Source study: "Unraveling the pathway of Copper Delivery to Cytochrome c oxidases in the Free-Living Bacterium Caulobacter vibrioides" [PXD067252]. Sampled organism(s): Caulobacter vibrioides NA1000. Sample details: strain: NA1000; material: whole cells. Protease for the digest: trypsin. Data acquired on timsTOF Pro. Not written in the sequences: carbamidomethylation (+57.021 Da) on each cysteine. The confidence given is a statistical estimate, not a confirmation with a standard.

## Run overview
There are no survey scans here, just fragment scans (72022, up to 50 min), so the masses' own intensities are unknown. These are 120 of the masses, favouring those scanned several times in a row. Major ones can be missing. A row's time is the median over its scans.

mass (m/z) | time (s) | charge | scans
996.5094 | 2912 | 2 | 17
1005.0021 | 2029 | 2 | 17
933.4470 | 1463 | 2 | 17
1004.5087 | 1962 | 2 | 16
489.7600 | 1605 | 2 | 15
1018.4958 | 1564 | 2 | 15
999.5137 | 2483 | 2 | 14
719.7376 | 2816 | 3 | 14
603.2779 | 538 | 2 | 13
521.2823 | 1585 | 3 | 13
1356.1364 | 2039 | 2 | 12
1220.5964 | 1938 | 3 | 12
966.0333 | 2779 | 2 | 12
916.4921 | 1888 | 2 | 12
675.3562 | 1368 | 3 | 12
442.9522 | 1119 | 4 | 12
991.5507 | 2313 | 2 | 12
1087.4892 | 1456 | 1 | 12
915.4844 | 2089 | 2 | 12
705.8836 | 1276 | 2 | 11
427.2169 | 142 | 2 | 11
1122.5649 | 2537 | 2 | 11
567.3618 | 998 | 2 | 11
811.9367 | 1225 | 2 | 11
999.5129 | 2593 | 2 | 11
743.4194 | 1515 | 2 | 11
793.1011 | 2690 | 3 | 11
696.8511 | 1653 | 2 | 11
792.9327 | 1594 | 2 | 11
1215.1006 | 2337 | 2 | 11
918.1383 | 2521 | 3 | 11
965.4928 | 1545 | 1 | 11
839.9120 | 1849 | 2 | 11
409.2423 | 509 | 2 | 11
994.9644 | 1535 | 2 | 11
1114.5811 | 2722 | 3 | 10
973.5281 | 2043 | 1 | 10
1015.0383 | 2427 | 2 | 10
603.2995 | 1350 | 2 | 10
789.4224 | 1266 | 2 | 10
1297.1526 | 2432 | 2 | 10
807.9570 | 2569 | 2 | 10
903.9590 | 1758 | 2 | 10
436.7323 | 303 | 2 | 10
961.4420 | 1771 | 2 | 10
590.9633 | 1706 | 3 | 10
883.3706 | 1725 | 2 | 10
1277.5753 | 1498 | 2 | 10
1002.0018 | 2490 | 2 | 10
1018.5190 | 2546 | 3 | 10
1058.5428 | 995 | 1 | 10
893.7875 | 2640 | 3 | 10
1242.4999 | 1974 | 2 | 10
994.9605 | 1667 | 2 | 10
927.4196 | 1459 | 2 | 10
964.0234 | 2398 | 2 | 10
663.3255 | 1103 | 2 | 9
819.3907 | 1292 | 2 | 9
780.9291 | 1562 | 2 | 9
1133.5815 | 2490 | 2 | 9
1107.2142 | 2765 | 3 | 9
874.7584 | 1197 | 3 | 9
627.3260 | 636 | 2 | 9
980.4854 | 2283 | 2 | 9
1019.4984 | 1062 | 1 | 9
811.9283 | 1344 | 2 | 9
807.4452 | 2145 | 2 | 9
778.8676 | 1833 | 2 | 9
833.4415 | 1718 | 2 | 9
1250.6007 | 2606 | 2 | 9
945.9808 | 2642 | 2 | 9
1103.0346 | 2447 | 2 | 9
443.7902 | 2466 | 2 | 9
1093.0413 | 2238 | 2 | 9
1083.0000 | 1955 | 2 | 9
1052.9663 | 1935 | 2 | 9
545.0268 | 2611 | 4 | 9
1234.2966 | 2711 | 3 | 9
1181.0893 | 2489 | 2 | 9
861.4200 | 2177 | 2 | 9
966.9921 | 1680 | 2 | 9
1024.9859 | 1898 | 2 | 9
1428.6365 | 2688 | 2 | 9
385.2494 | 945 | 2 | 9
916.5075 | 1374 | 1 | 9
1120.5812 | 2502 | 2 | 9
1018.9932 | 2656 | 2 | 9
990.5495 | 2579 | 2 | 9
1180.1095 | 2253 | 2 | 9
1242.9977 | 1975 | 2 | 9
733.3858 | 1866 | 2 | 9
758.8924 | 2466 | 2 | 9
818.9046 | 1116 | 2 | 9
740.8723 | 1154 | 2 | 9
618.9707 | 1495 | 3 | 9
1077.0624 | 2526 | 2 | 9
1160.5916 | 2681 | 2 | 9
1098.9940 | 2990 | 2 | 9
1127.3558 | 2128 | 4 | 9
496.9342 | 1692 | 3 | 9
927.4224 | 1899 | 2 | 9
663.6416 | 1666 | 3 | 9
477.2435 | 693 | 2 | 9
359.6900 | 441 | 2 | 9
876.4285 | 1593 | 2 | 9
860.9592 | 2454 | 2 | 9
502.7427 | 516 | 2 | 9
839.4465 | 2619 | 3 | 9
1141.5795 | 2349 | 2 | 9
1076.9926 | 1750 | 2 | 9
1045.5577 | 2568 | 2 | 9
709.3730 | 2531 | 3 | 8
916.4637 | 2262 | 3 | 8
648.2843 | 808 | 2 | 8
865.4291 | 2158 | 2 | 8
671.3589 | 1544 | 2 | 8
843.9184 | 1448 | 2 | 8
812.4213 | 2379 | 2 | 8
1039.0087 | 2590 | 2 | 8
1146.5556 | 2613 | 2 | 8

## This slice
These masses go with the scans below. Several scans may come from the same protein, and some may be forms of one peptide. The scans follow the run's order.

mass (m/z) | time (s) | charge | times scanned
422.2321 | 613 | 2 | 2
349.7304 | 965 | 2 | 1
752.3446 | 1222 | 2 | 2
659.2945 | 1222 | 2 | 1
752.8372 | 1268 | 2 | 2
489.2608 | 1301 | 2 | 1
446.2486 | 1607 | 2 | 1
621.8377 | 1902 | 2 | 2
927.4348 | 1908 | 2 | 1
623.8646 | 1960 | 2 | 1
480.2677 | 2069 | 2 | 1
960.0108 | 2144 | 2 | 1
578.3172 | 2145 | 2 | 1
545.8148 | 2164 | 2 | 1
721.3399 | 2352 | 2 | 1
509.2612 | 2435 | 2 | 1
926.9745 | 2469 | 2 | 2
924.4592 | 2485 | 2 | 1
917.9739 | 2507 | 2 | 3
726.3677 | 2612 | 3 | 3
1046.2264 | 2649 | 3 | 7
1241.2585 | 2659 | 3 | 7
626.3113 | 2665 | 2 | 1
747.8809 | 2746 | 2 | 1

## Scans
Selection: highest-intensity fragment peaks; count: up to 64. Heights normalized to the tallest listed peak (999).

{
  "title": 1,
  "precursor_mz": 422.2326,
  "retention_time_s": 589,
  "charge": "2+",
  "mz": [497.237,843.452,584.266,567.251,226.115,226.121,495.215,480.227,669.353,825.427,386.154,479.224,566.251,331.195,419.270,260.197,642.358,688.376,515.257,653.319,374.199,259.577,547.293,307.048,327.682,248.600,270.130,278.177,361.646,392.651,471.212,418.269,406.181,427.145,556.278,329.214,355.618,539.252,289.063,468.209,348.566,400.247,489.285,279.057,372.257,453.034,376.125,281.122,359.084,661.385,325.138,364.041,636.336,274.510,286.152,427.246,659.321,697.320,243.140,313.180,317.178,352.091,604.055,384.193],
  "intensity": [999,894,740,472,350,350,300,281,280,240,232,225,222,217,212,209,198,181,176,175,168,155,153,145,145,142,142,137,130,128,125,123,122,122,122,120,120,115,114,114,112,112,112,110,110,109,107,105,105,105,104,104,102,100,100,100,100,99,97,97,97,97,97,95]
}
Suggested sequence: no reliable match

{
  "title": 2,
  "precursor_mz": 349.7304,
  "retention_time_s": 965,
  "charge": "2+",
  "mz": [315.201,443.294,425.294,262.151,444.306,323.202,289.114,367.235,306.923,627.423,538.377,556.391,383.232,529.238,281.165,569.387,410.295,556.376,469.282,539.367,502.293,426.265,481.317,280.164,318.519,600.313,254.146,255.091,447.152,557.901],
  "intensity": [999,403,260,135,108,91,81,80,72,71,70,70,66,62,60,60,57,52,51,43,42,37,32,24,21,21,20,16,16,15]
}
Suggested sequence: AAIKPAK, probability 0.99
Identified fragments: y3 at 315.201; b4-NH3 at 367.235; y4-NH3 at 426.265; y4 at 443.294; b5 at 481.317; y5 at 556.376; y6 at 627.423

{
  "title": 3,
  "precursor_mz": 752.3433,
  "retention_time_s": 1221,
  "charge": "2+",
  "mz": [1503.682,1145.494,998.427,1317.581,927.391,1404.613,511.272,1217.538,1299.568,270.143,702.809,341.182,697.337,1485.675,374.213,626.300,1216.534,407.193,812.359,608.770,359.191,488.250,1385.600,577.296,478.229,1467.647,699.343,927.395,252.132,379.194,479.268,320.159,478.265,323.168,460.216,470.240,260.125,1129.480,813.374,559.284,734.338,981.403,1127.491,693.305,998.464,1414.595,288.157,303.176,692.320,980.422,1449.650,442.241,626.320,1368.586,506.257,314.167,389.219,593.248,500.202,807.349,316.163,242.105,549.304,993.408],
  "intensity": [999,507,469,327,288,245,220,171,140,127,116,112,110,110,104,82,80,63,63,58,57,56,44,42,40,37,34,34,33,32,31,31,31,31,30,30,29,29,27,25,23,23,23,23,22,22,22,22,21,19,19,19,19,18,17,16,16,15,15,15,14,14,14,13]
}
Suggested sequence: VSTAFADDADHAQR, probability 0.99
Identified fragments: STA internal at 260.125; b3-H2O at 270.143; b3 at 288.157; y2 at 303.176; TAF internal at 320.159; b4-H2O at 341.182; b4 at 359.191; y3 at 374.213; STAF internal at 407.193; a5 at 478.265; b5-H2O at 488.250; b5 at 506.257; y4 at 511.272; a6 at 549.304; b6-H2O at 559.284; b6 at 577.296; y11++ at 608.770; y5 at 626.300; b7 at 692.320; y6 at 697.337; y13++ at 702.809; b8 at 807.349; y7 at 812.359; y8 at 927.391; y9-H2O at 980.422; y9-NH3 at 981.403; b10 at 993.408; y9 at 998.427; y10-H2O at 1127.491; y10 at 1145.494; y11 at 1216.534; y12-H2O at 1299.568; y12 at 1317.581; y13 at 1404.613; precursor at 1503.682

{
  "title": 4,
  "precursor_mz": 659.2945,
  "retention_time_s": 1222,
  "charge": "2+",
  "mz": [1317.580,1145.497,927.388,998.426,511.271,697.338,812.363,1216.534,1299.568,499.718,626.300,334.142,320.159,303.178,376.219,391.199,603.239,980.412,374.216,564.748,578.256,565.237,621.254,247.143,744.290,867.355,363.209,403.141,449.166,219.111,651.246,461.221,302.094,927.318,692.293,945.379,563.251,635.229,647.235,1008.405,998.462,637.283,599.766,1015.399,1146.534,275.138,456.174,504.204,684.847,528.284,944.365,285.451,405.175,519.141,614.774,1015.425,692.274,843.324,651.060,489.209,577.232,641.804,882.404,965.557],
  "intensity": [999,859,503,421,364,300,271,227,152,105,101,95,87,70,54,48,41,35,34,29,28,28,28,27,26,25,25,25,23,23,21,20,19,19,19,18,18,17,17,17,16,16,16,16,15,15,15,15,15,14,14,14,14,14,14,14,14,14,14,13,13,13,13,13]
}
Relative to scan 3, the neutral mass is about 186.10 Da lighter. Recurring here: that scan's y4, y5, y6, y7, y8, y9, y10 and y11. Shifted by that mass: that scan's b5 to 320.159 (b3 here), b6 to 391.199 (b4 here), b8 to 621.254 (b6 here).
Suggested sequence: TAFADDADHAQR, probability 0.99
Identified fragments: AF internal at 219.111; y2 at 303.178; b3 at 320.159; FAD internal at 334.142; y3 at 374.216; b4 at 391.199; AFAD internal at 405.175; FADD internal at 449.166; y9++ at 499.718; y4 at 511.271; y10-NH3++ at 564.748; y11-H2O++ at 599.766; b6-H2O at 603.239; b6 at 621.254; y5 at 626.300; b7 at 692.293; y6 at 697.338; y7 at 812.363; y8 at 927.388; b9 at 944.365; y9-H2O at 980.412; y9 at 998.426; b10 at 1015.399; y10 at 1145.497; y11 at 1216.534; precursor at 1317.580

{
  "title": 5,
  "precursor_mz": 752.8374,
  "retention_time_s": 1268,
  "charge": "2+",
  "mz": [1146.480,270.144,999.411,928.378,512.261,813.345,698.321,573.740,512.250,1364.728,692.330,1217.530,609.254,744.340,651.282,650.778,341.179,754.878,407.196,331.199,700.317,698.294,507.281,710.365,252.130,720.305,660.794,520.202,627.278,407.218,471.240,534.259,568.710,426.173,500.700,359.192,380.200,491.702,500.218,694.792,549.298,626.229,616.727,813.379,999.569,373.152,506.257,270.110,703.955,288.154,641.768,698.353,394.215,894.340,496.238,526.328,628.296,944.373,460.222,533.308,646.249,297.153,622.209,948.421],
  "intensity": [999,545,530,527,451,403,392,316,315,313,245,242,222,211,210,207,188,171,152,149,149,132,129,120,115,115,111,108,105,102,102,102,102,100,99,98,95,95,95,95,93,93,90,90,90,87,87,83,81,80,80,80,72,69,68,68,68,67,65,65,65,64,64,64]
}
Against scan 3, this peptide measures about 0.99 Da heavier. Shared peaks include that scan's b3, b4, b5 and b7. Shifted by that mass: that scan's y4 to 512.261, y5 to 627.278, y6 to 698.321, y7 to 813.345, y8 to 928.378.
Suggested sequence: VSTAFADDADHAQ(+0.98)R, probability 0.95
Identified fragments: b3-H2O at 270.144; b3 at 288.154; a4 at 331.199; b4-H2O at 341.179; b4 at 359.192; y9-NH3++ at 491.702; y9++ at 500.218; b5 at 506.257; y4 at 512.261; y10++ at 573.740; y11++ at 609.254; y5 at 627.278; y12-H2O++ at 650.778; y12-NH3++ at 651.282; b7 at 692.330; y13-NH3++ at 694.792; y6 at 698.321; y7 at 813.345; y8 at 928.378; y9 at 999.411; y10 at 1146.480; y11 at 1217.530

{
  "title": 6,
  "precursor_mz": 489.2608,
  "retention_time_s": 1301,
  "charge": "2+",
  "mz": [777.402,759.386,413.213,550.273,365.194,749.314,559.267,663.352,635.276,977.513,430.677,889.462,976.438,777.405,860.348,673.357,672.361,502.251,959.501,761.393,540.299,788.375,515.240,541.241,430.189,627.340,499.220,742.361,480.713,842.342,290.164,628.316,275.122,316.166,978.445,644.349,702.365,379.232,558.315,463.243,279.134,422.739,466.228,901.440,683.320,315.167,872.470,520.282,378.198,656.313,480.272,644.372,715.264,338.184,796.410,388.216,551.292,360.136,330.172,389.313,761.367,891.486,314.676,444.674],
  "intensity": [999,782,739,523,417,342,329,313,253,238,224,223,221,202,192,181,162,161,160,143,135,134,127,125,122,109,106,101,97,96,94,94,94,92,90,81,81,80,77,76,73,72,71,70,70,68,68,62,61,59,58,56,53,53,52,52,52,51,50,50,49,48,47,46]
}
Suggested sequence: SLNLHHGLS, probability 0.99
Identified fragments: b3 at 315.167; NLH internal at 365.194; y4 at 413.213; NLHH internal at 502.251; y5 at 550.273; y6 at 663.352; b6 at 702.365; b7-NH3 at 742.361; b7 at 759.386; y7 at 777.402; b8 at 872.470; precursor at 977.513

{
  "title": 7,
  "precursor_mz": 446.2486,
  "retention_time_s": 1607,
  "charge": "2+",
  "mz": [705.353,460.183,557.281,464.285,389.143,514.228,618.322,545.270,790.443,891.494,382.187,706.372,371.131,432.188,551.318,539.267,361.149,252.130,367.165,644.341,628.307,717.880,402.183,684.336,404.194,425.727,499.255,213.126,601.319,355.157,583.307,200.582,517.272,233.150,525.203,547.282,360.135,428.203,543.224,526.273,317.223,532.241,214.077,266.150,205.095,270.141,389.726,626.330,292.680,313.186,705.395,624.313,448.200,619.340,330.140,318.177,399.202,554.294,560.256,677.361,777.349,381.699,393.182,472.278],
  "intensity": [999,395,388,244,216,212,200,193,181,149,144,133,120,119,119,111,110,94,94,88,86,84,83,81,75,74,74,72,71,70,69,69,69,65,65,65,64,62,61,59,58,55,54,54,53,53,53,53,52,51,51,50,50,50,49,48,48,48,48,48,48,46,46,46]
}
Suggested sequence: TLS(-18.01)GSFAVK, probability 0.60; else T(-18.01)LSGSFAVK, probability 0.10
The doubt is over which residue is modified.
Identified fragments for the leading candidate: b3-H2O at 266.150; y4 at 464.285; y5 at 551.318; b7-H2O at 628.307; y7 at 677.361; y8 at 790.443; precursor at 891.494

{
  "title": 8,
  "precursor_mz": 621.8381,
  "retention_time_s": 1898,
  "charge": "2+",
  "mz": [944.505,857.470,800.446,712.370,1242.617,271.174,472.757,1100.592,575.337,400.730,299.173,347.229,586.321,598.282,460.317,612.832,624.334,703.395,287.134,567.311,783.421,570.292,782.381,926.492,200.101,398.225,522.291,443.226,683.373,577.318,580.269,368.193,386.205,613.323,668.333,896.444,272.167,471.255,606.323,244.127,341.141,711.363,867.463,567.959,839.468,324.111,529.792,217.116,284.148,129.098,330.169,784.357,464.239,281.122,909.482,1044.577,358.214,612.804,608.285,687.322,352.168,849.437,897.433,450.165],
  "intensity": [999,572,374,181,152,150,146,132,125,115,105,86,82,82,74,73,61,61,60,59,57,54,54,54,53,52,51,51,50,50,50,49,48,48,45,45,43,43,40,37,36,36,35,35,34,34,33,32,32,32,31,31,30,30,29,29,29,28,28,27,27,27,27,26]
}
Suggested sequence: AAGVSGPQDLLSK, probability 0.99
Identified fragments: b3 at 200.101; y2-NH3 at 217.116; GVS internal at 244.127; a4 at 271.174; b4 at 299.173; y3 at 347.229; b5-H2O at 368.193; b5 at 386.205; y7++ at 400.730; b6 at 443.226; y4 at 460.317; y9-NH3++ at 464.239; y9++ at 472.757; y10++ at 522.291; PQDLL internal at 567.311; y5 at 575.337; y12-H2O++ at 577.318; y12++ at 586.321; precursor-H2O++ at 612.832; precursor-NH3++ at 613.323; b8 at 668.333; y6 at 703.395; y7-NH3 at 783.421; y7 at 800.446; y8-H2O at 839.468; y8 at 857.470; b10 at 896.444; y9-H2O at 926.492; y9 at 944.505; y11 at 1100.592

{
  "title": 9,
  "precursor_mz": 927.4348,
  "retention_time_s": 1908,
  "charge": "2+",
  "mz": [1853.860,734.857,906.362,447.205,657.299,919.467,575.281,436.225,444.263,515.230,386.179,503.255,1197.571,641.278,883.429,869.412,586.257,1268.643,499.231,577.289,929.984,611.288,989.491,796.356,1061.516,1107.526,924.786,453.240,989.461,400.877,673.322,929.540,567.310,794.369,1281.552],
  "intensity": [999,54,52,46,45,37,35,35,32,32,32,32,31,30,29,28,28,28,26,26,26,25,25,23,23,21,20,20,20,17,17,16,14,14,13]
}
Suggested sequence: EWAQAAHAELGDMPATR, probability 0.90
Identified fragments: y4 at 444.263; b4 at 515.230; b5 at 586.257; b6 at 657.299; b7 at 794.369; y9 at 989.461; b10 at 1107.526; y11 at 1197.571; precursor at 1853.860

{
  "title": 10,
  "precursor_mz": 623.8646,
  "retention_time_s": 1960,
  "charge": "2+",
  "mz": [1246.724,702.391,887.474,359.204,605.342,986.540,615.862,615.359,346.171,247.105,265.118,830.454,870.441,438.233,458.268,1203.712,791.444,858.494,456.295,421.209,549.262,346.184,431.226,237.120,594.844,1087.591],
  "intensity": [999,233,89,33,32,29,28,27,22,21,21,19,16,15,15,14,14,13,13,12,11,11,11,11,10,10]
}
Suggested sequence: none found

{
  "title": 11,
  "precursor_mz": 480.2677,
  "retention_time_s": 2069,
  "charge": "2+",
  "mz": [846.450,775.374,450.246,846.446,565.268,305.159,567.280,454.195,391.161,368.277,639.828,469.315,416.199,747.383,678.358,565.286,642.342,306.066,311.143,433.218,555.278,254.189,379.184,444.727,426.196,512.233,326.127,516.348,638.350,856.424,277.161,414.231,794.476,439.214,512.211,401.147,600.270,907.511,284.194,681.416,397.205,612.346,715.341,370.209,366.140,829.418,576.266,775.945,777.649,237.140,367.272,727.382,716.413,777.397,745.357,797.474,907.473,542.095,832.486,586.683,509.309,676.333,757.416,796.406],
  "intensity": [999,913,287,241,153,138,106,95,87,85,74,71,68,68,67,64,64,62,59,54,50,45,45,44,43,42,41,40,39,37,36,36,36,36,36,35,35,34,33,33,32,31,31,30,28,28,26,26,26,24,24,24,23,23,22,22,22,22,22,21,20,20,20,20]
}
Suggested sequence: IVS(-18.01)LDQFR, probability 0.90
Identified fragments: a3 at 254.189; y2-NH3 at 305.159; DQF internal at 391.161; VS(-18.01)LD internal at 397.205; S(-18.01)LDQ internal at 426.196; y3-NH3 at 433.218; y3 at 450.246; y4 at 565.268; b6 at 638.350; y5 at 678.358; y6 at 747.383; y7-NH3 at 829.418; y7 at 846.446

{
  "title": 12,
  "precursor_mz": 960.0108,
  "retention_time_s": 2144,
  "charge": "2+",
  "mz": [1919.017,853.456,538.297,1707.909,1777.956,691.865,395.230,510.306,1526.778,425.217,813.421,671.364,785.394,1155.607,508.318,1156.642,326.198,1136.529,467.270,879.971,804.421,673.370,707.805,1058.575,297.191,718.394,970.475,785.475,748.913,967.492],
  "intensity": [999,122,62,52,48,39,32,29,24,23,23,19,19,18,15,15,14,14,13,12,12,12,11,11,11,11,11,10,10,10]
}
Suggested sequence: AAAPGGLPEPHHLYITFK, probability 0.90
Identified fragments: y3 at 395.230; b6 at 425.217; y4 at 508.318; a7 at 510.306; b7 at 538.297; y5 at 671.364; b16-H2O++ at 804.421; b16++ at 813.421; y15++ at 853.456; y16-H2O++ at 879.971; y8 at 1058.575; precursor at 1919.017

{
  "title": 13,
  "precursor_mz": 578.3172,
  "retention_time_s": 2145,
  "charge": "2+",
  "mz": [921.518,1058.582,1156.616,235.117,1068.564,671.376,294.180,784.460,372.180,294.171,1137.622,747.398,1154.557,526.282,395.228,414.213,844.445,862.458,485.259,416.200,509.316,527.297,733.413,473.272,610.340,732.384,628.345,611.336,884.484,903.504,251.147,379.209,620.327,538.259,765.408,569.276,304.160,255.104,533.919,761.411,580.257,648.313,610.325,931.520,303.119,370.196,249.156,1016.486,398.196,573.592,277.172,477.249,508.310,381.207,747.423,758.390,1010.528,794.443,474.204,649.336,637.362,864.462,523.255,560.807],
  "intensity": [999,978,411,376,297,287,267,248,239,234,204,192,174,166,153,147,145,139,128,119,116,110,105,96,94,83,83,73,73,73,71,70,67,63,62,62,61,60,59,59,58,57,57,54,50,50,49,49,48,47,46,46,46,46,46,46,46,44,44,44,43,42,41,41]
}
Compared with scan 12, this peptide measures about 763.39 Da lighter. Recurring here: scan 12's y3, y4, y5 and y8.
Suggested sequence: PHHLYITFK, probability 0.99
Identified fragments: b2 at 235.117; y2 at 294.180; b3 at 372.180; b6++ at 381.207; y3 at 395.228; HLY internal at 414.213; b4 at 485.259; y4 at 508.310; HLYI internal at 527.297; a5 at 620.327; b5 at 648.313; y5 at 671.376; a6 at 733.413; b6 at 761.411; y6 at 784.460; b7-H2O at 844.445; b7 at 862.458; y7-H2O at 903.504; y7 at 921.518; y8 at 1058.582

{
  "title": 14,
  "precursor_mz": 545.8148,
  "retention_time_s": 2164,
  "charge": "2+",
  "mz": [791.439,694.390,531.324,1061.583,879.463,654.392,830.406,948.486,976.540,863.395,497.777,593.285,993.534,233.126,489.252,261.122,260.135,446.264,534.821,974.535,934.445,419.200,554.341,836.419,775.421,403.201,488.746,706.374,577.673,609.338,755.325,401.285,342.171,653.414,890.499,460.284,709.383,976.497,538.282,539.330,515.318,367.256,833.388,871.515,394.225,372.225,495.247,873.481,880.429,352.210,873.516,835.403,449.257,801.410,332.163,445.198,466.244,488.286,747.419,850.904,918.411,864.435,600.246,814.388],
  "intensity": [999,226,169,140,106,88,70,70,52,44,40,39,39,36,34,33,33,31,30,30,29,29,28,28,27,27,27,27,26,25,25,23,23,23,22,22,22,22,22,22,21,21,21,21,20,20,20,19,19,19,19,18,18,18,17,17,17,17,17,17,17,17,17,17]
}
Suggested sequence: LSVPYAALTR, probability 0.99
Identified fragments: PY-CO internal at 233.126; PY internal at 261.122; y3-NH3 at 372.225; y4 at 460.284; y5 at 531.324; y6 at 694.390; y7 at 791.439; y8-NH3 at 873.481; y8 at 890.499

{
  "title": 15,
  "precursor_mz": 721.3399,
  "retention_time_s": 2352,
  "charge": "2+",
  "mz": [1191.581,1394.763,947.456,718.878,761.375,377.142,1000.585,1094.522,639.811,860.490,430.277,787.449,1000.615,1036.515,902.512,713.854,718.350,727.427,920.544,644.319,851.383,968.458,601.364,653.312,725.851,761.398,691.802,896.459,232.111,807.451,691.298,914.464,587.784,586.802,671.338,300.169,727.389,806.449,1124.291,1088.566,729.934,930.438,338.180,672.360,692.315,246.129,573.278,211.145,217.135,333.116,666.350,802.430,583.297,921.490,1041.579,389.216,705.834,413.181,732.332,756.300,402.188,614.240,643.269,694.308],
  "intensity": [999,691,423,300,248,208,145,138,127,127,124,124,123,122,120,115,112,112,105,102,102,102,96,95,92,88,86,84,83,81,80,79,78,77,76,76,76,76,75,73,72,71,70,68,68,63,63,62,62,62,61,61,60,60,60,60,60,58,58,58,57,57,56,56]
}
Suggested sequence: YSPFWDTDIAAR, probability 0.99
Identified fragments: y3-NH3 at 300.169; y4 at 430.277; y10-NH3++ at 587.784; y11++ at 639.811; y7 at 761.375; y8-NH3 at 930.438; y8 at 947.456; y9 at 1094.522; y10 at 1191.581

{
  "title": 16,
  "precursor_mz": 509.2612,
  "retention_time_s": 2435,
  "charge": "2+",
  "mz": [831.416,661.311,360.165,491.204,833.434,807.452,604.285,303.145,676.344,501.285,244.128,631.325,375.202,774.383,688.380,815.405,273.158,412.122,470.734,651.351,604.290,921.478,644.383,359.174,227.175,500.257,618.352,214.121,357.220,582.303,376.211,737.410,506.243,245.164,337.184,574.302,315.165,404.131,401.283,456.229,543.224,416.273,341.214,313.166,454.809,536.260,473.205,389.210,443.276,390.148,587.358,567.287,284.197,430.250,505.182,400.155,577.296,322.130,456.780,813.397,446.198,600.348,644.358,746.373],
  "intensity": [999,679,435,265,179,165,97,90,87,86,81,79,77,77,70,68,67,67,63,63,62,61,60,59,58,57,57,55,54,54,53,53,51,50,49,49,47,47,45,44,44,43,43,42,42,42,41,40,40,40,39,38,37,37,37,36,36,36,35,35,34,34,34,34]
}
Suggested sequence: SVGLGLMGFH, probability 0.99
Identified fragments: b3 at 244.128; LGL internal at 284.197; y2 at 303.145; GLMG internal at 359.174; y3 at 360.165; y4 at 491.204; precursor-H2O++ at 500.257; y5 at 604.290; y6 at 661.311; y8 at 831.416

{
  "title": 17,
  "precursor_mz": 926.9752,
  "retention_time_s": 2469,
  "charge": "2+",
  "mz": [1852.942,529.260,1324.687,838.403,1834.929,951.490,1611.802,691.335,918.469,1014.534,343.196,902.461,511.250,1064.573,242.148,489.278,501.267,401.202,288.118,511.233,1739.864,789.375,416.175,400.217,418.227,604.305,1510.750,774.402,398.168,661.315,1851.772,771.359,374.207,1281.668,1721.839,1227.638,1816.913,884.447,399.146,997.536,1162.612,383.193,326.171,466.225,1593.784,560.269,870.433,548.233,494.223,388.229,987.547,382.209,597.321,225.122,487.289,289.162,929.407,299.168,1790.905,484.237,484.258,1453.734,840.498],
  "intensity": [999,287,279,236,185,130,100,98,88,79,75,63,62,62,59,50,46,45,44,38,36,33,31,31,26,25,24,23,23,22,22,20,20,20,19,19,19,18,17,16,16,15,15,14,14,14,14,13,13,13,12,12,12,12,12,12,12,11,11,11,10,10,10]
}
Suggested sequence: LQTGEPYLIFSDTVNR, probability 0.99
Identified fragments: b2-NH3 at 225.122; b2 at 242.148; TGE internal at 288.118; y2 at 289.162; b3-NH3 at 326.171; b3 at 343.196; PYL internal at 374.207; b4-H2O at 382.209; b4-NH3 at 383.193; y3 at 388.229; b4 at 400.217; QTGE internal at 416.175; PYLI internal at 487.289; y4 at 489.278; a5 at 501.267; b5-H2O at 511.250; b5 at 529.260; y5 at 604.305; y6 at 691.335; b7-H2O at 771.359; b7 at 789.375; y7 at 838.403; y15++ at 870.433; b8-H2O at 884.447; b8 at 902.461; precursor-NH3++ at 918.469; y8 at 951.490; b9-H2O at 997.536; y9 at 1064.573; b10 at 1162.612; y10 at 1227.638; y11 at 1324.687; y12 at 1453.734; y13 at 1510.750; y14-H2O at 1593.784; y14 at 1611.802; y15-H2O at 1721.839; y15 at 1739.864; precursor at 1852.942

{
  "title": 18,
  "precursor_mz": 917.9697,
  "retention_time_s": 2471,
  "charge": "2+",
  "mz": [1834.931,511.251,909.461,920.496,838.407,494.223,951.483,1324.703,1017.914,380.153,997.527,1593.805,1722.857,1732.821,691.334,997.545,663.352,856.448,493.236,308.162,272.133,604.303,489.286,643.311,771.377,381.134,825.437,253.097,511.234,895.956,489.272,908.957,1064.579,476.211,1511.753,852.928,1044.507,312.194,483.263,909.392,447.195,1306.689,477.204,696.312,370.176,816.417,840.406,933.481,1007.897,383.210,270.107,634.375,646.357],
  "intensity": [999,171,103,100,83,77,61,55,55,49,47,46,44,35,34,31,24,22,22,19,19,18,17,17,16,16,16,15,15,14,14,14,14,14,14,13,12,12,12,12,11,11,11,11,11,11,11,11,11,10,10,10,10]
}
Compared with scan 17, this peptide measures about 18.01 Da lighter. Shared peaks include scan 17's y4, y5, y6, y7, y8, y9 and y11. Moved by the same mass: scan 17's b5 to 511.251, b7 to 771.377, y14 to 1593.805.
Suggested sequence: LQT(-18.01)GEPYLIFSDTVNR, probability 0.70; else LQTGE(-18.01)PYLIFSDTVNR, probability 0.15
The doubt is over which residue is modified.
Identified fragments for the leading candidate: T(-18.01)GE internal at 270.107; y2-NH3 at 272.133; b3-NH3 at 308.162; y4 at 489.272; b5-H2O at 493.236; b5-NH3 at 494.223; b5 at 511.251; y5 at 604.303; y6 at 691.334; b7 at 771.377; y7 at 838.407; y15-NH3++ at 852.928; precursor-H2O++ at 908.957; precursor-NH3++ at 909.461; y8-H2O at 933.481; y8 at 951.483; b9 at 997.527; y9 at 1064.579; y11-H2O at 1306.689; y11 at 1324.703; y14 at 1593.805; precursor at 1834.931

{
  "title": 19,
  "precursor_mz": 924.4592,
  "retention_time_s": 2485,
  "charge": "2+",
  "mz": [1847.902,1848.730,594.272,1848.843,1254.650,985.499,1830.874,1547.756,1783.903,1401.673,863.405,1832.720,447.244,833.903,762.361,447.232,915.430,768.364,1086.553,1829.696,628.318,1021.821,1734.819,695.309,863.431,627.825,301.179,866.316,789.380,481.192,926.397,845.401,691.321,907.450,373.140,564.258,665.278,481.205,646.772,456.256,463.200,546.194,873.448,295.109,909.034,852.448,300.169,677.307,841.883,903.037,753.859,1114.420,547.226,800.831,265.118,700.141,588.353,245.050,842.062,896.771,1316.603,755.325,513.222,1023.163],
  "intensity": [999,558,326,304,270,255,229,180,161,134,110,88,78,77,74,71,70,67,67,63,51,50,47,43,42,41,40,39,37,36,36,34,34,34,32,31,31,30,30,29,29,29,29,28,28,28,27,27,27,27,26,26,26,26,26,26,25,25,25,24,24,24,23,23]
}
Suggested sequence: LWFM(+15.99)PATPVLSNGGADR, probability 0.99
Identified fragments: b2 at 300.169; b3 at 447.244; FM(+15.99)PA internal at 463.200; WFM(+15.99) internal at 481.192; b4 at 594.272; y13++ at 627.825; b5 at 691.321; b6 at 762.361; y8 at 789.380; b7-H2O at 845.401; b7 at 863.405; y10 at 985.499; y11 at 1086.553; y13 at 1254.650; y14 at 1401.673; y16 at 1734.819; precursor at 1847.902

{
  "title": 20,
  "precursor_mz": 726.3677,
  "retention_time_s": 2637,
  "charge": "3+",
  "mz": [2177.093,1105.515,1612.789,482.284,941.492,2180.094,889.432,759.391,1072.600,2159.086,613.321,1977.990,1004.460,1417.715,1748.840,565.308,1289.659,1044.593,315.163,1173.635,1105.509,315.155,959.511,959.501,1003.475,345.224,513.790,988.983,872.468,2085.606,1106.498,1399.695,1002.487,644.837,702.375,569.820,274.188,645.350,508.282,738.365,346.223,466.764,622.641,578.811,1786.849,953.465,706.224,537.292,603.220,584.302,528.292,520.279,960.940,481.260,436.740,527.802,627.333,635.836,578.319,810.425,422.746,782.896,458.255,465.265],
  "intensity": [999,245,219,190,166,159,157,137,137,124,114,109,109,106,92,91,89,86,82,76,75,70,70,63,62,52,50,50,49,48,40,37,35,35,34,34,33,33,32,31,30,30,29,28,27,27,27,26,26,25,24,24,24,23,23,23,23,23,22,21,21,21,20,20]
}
Against scan 6, the neutral mass is about 1199.57 Da heavier. Recurring here: scan 6's b3, b6, b7 and b8. Shifted by that mass: scan 6's y4 to 1612.789 (y14 here).
Suggested sequence: SLNLHHGLSITDEFMHAVR, probability 0.99
Identified fragments: y2 at 274.188; b3 at 315.163; y3 at 345.224; b8++ at 436.740; y4-NH3 at 465.265; y4 at 482.284; b10-H2O++ at 527.802; b10-NH3++ at 528.292; b5 at 565.308; b11-H2O++ at 578.319; b11-NH3++ at 578.811; y5 at 613.321; b12-H2O++ at 635.836; b12++ at 644.837; b6 at 702.375; y13++ at 738.365; b7 at 759.391; b14++ at 782.896; b8 at 872.468; y7 at 889.432; b9-H2O at 941.492; b9 at 959.501; y17++ at 988.983; y8 at 1004.460; a10 at 1044.593; b10 at 1072.600; y9 at 1105.509; b11 at 1173.635; b13-H2O at 1399.695; b13 at 1417.715; y14 at 1612.789; precursor at 2177.093

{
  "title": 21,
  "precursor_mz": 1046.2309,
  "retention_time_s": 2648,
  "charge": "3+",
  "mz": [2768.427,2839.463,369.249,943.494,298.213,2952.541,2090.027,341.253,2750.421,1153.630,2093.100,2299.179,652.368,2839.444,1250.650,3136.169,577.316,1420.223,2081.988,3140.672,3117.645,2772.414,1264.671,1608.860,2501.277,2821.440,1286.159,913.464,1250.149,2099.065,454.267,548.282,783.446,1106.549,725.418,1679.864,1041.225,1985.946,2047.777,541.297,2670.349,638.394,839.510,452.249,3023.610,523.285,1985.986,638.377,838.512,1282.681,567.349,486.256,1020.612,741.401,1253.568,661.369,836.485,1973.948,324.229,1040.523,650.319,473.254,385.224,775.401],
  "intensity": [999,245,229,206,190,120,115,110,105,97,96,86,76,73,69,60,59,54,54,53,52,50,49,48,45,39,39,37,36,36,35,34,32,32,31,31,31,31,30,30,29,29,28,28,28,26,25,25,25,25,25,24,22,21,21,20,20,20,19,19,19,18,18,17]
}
Suggested sequence: LAIAPTASISIICGGTSAGIEPIPANIYTHK, probability 0.99
Identified fragments: b3 at 298.213; a4 at 341.253; b4 at 369.249; y3 at 385.224; y4 at 548.282; b6 at 567.349; y10++ at 577.316; b7 at 638.394; y5 at 661.369; b8 at 725.418; y6 at 775.401; b9 at 838.512; y18++ at 913.464; y8 at 943.494; b11-H2O at 1020.612; y10 at 1153.630; y24++ at 1250.149; y24++ isotope at 1250.650; y11-H2O at 1264.671; y11 at 1282.681; y28++ at 1420.223; y19 at 1985.986; y20 at 2099.065; y22 at 2299.179; y27-H2O at 2750.421; y27 at 2768.427; y28-H2O at 2821.440; y28 at 2839.463; y29 at 2952.541; y30 at 3023.610

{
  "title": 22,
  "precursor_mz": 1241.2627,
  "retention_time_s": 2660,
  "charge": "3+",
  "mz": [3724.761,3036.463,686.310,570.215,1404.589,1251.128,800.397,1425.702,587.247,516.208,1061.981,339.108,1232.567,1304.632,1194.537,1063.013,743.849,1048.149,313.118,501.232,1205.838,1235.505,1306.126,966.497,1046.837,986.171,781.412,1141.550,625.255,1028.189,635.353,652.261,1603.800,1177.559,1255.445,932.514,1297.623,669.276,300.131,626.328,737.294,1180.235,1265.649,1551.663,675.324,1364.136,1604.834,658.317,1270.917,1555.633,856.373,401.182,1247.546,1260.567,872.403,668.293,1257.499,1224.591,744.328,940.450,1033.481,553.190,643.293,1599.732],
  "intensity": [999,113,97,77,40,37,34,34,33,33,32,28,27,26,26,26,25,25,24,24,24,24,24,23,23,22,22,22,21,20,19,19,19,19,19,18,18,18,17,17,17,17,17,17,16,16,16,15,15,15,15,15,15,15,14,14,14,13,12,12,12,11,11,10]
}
Suggested sequence: GQNTDAVWGSILENEGSVQHLDFLSQDEKDVYK, probability 0.90
Identified fragments: b3 at 300.131; b4 at 401.182; QDEK internal at 501.232; b5 at 516.208; b6-NH3 at 570.215; b6 at 587.247; a7 at 658.317; b7-H2O at 668.293; b7-NH3 at 669.276; b7 at 686.310; y12++ at 743.849; y6 at 781.412; y13++ at 800.397; b8 at 872.403; b20++ at 1061.981; y30+++ at 1141.550; y10 at 1224.591; b24-NH3++ at 1297.623; b24++ at 1306.126; y25++ at 1425.702; b29++ at 1599.732; y28++ at 1603.800; y26 at 3036.463

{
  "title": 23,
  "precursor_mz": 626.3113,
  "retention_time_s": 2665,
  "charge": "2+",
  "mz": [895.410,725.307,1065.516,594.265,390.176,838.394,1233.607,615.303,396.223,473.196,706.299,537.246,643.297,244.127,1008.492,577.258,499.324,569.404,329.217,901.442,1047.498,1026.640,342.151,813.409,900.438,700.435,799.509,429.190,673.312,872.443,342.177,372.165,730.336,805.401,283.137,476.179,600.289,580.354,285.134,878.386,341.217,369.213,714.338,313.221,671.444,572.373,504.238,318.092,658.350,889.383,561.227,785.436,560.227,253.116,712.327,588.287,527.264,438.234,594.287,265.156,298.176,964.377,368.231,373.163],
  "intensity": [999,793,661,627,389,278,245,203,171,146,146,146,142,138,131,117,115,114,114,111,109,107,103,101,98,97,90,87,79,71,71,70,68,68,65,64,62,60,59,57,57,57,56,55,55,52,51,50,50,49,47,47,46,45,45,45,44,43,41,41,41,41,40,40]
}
Relative to scan 16, the neutral mass is about 234.10 Da heavier. The peaks in common include scan 16's b3. Moved by the same mass: that scan's y2 to 537.246 (y4 here), y3 to 594.265 (y5 here), y4 to 725.307 (y6 here), y5 to 838.394 (y7 here), y6 to 895.410 (y8 here).
Suggested sequence: SVGLGLMGFHSF, probability 0.99
Identified fragments: b3 at 244.127; y2 at 253.116; FH internal at 285.134; GLGL internal at 341.217; y3-H2O at 372.165; y3 at 390.176; b5-H2O at 396.223; MGFH internal at 473.196; y4 at 537.246; y5 at 594.265; b7 at 658.350; y6 at 725.307; y7 at 838.394; y8 at 895.410; y9 at 1008.492; y10-H2O at 1047.498; y10 at 1065.516

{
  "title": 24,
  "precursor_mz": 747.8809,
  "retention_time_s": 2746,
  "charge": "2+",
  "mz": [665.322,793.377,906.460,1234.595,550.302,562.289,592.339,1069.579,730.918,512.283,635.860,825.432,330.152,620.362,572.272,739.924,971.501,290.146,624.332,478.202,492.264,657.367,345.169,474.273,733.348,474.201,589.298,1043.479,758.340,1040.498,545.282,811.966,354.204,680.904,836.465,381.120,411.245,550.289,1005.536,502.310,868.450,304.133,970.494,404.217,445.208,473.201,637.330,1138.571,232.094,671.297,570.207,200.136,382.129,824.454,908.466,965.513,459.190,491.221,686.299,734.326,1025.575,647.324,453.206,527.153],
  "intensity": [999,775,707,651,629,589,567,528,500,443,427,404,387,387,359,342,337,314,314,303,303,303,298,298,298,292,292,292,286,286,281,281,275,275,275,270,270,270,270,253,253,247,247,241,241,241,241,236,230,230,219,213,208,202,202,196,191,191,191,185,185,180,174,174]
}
Suggested sequence: FLDNVLQDFIDR, probability 0.99
Identified fragments: y2 at 290.146; b4-NH3 at 473.201; y4 at 550.302; b5-NH3 at 572.272; b5 at 589.298; y5-H2O at 647.324; y5 at 665.322; y6 at 793.377; y7 at 906.460; y8 at 1005.536; y10 at 1234.595

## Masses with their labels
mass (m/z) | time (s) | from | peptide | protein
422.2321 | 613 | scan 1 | unlabelled | -
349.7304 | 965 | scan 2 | AAIKPAK | Ribonucleoside-diphosphate reductase (A0A0H3CC10)
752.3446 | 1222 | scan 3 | VSTAFADDADHAQR | Ribonucleoside-diphosphate reductase (A0A0H3CC10)
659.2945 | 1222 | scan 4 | TAFADDADHAQR | Ribonucleoside-diphosphate reductase (A0A0H3CC10)
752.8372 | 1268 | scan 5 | VSTAFADDADHAQ(+0.98)R | Ribonucleoside-diphosphate reductase (A0A0H3CC10)
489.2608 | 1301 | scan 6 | SLNLHHGLS | Ribonucleoside-diphosphate reductase (A0A0H3CC10)
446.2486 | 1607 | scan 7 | TLS(-18.01)GSFAVK (uncertain) | Ribonucleoside-diphosphate reductase (A0A0H3CC10), if the peptide is right
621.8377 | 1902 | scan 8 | AAGVSGPQDLLSK | sspB
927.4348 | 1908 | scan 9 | EWAQAAHAELGDMPATR | Transmembrane protein (A0A0H3CCR4)
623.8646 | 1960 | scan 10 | unlabelled | -
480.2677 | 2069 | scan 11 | IVS(-18.01)LDQFR | sspB
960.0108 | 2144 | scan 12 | AAAPGGLPEPHHLYITFK | sspB
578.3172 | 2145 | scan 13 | PHHLYITFK | sspB
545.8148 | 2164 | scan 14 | LSVPYAALTR | sspB
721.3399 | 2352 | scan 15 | YSPFWDTDIAAR | Pyrazinamidase/nicotinamidase (A0A0H3C612)
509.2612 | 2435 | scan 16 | SVGLGLMGFH | Ribonucleoside-diphosphate reductase (A0A0H3CC10)
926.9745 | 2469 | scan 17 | LQTGEPYLIFSDTVNR | Ribonucleoside-diphosphate reductase (A0A0H3CC10)
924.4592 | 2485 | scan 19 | LWFM(+15.99)PATPVLSNGGADR | Ribonucleoside-diphosphate reductase (A0A0H3CC10)
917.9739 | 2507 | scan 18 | LQT(-18.01)GEPYLIFSDTVNR (site uncertain) | Ribonucleoside-diphosphate reductase (A0A0H3CC10)
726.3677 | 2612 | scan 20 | SLNLHHGLSITDEFMHAVR | Ribonucleoside-diphosphate reductase (A0A0H3CC10)
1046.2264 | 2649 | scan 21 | LAIAPTASISIICGGTSAGIEPIPANIYTHK | Ribonucleoside-diphosphate reductase (A0A0H3CC10)
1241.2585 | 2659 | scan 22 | GQNTDAVWGSILENEGSVQHLDFLSQDEKDVYK | Ribonucleoside-diphosphate reductase (A0A0H3CC10)
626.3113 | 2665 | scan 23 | SVGLGLMGFHSF | Ribonucleoside-diphosphate reductase (A0A0H3CC10)
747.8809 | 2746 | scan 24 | FLDNVLQDFIDR | Ribonucleoside-diphosphate reductase (A0A0H3CC10)

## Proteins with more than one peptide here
- Scans 2, 3, 4, 5, 6, 16, 17, 18, 19, 20, 21, 22, 23 and 24: 12 peptides of Ribonucleoside-diphosphate reductase (CCNA_03607, A0A0H3CC10). These scans cover residues 20-26, 72-85, 93-109, 219-237, 270-285, 350-361, 378-389, 447-477 and 498-530 of its 627 residues. Scan 7 may belong here too.
- Scans 8, 11, 12, 13 and 14: 5 peptides of Adapter for ClpXP proteolysis of tmRNA-tagged proteins SspB (sspB, A0A0H3C8F2). These scans cover residues 32-49, 52-64, 100-109 and 153-160 of its 162 residues.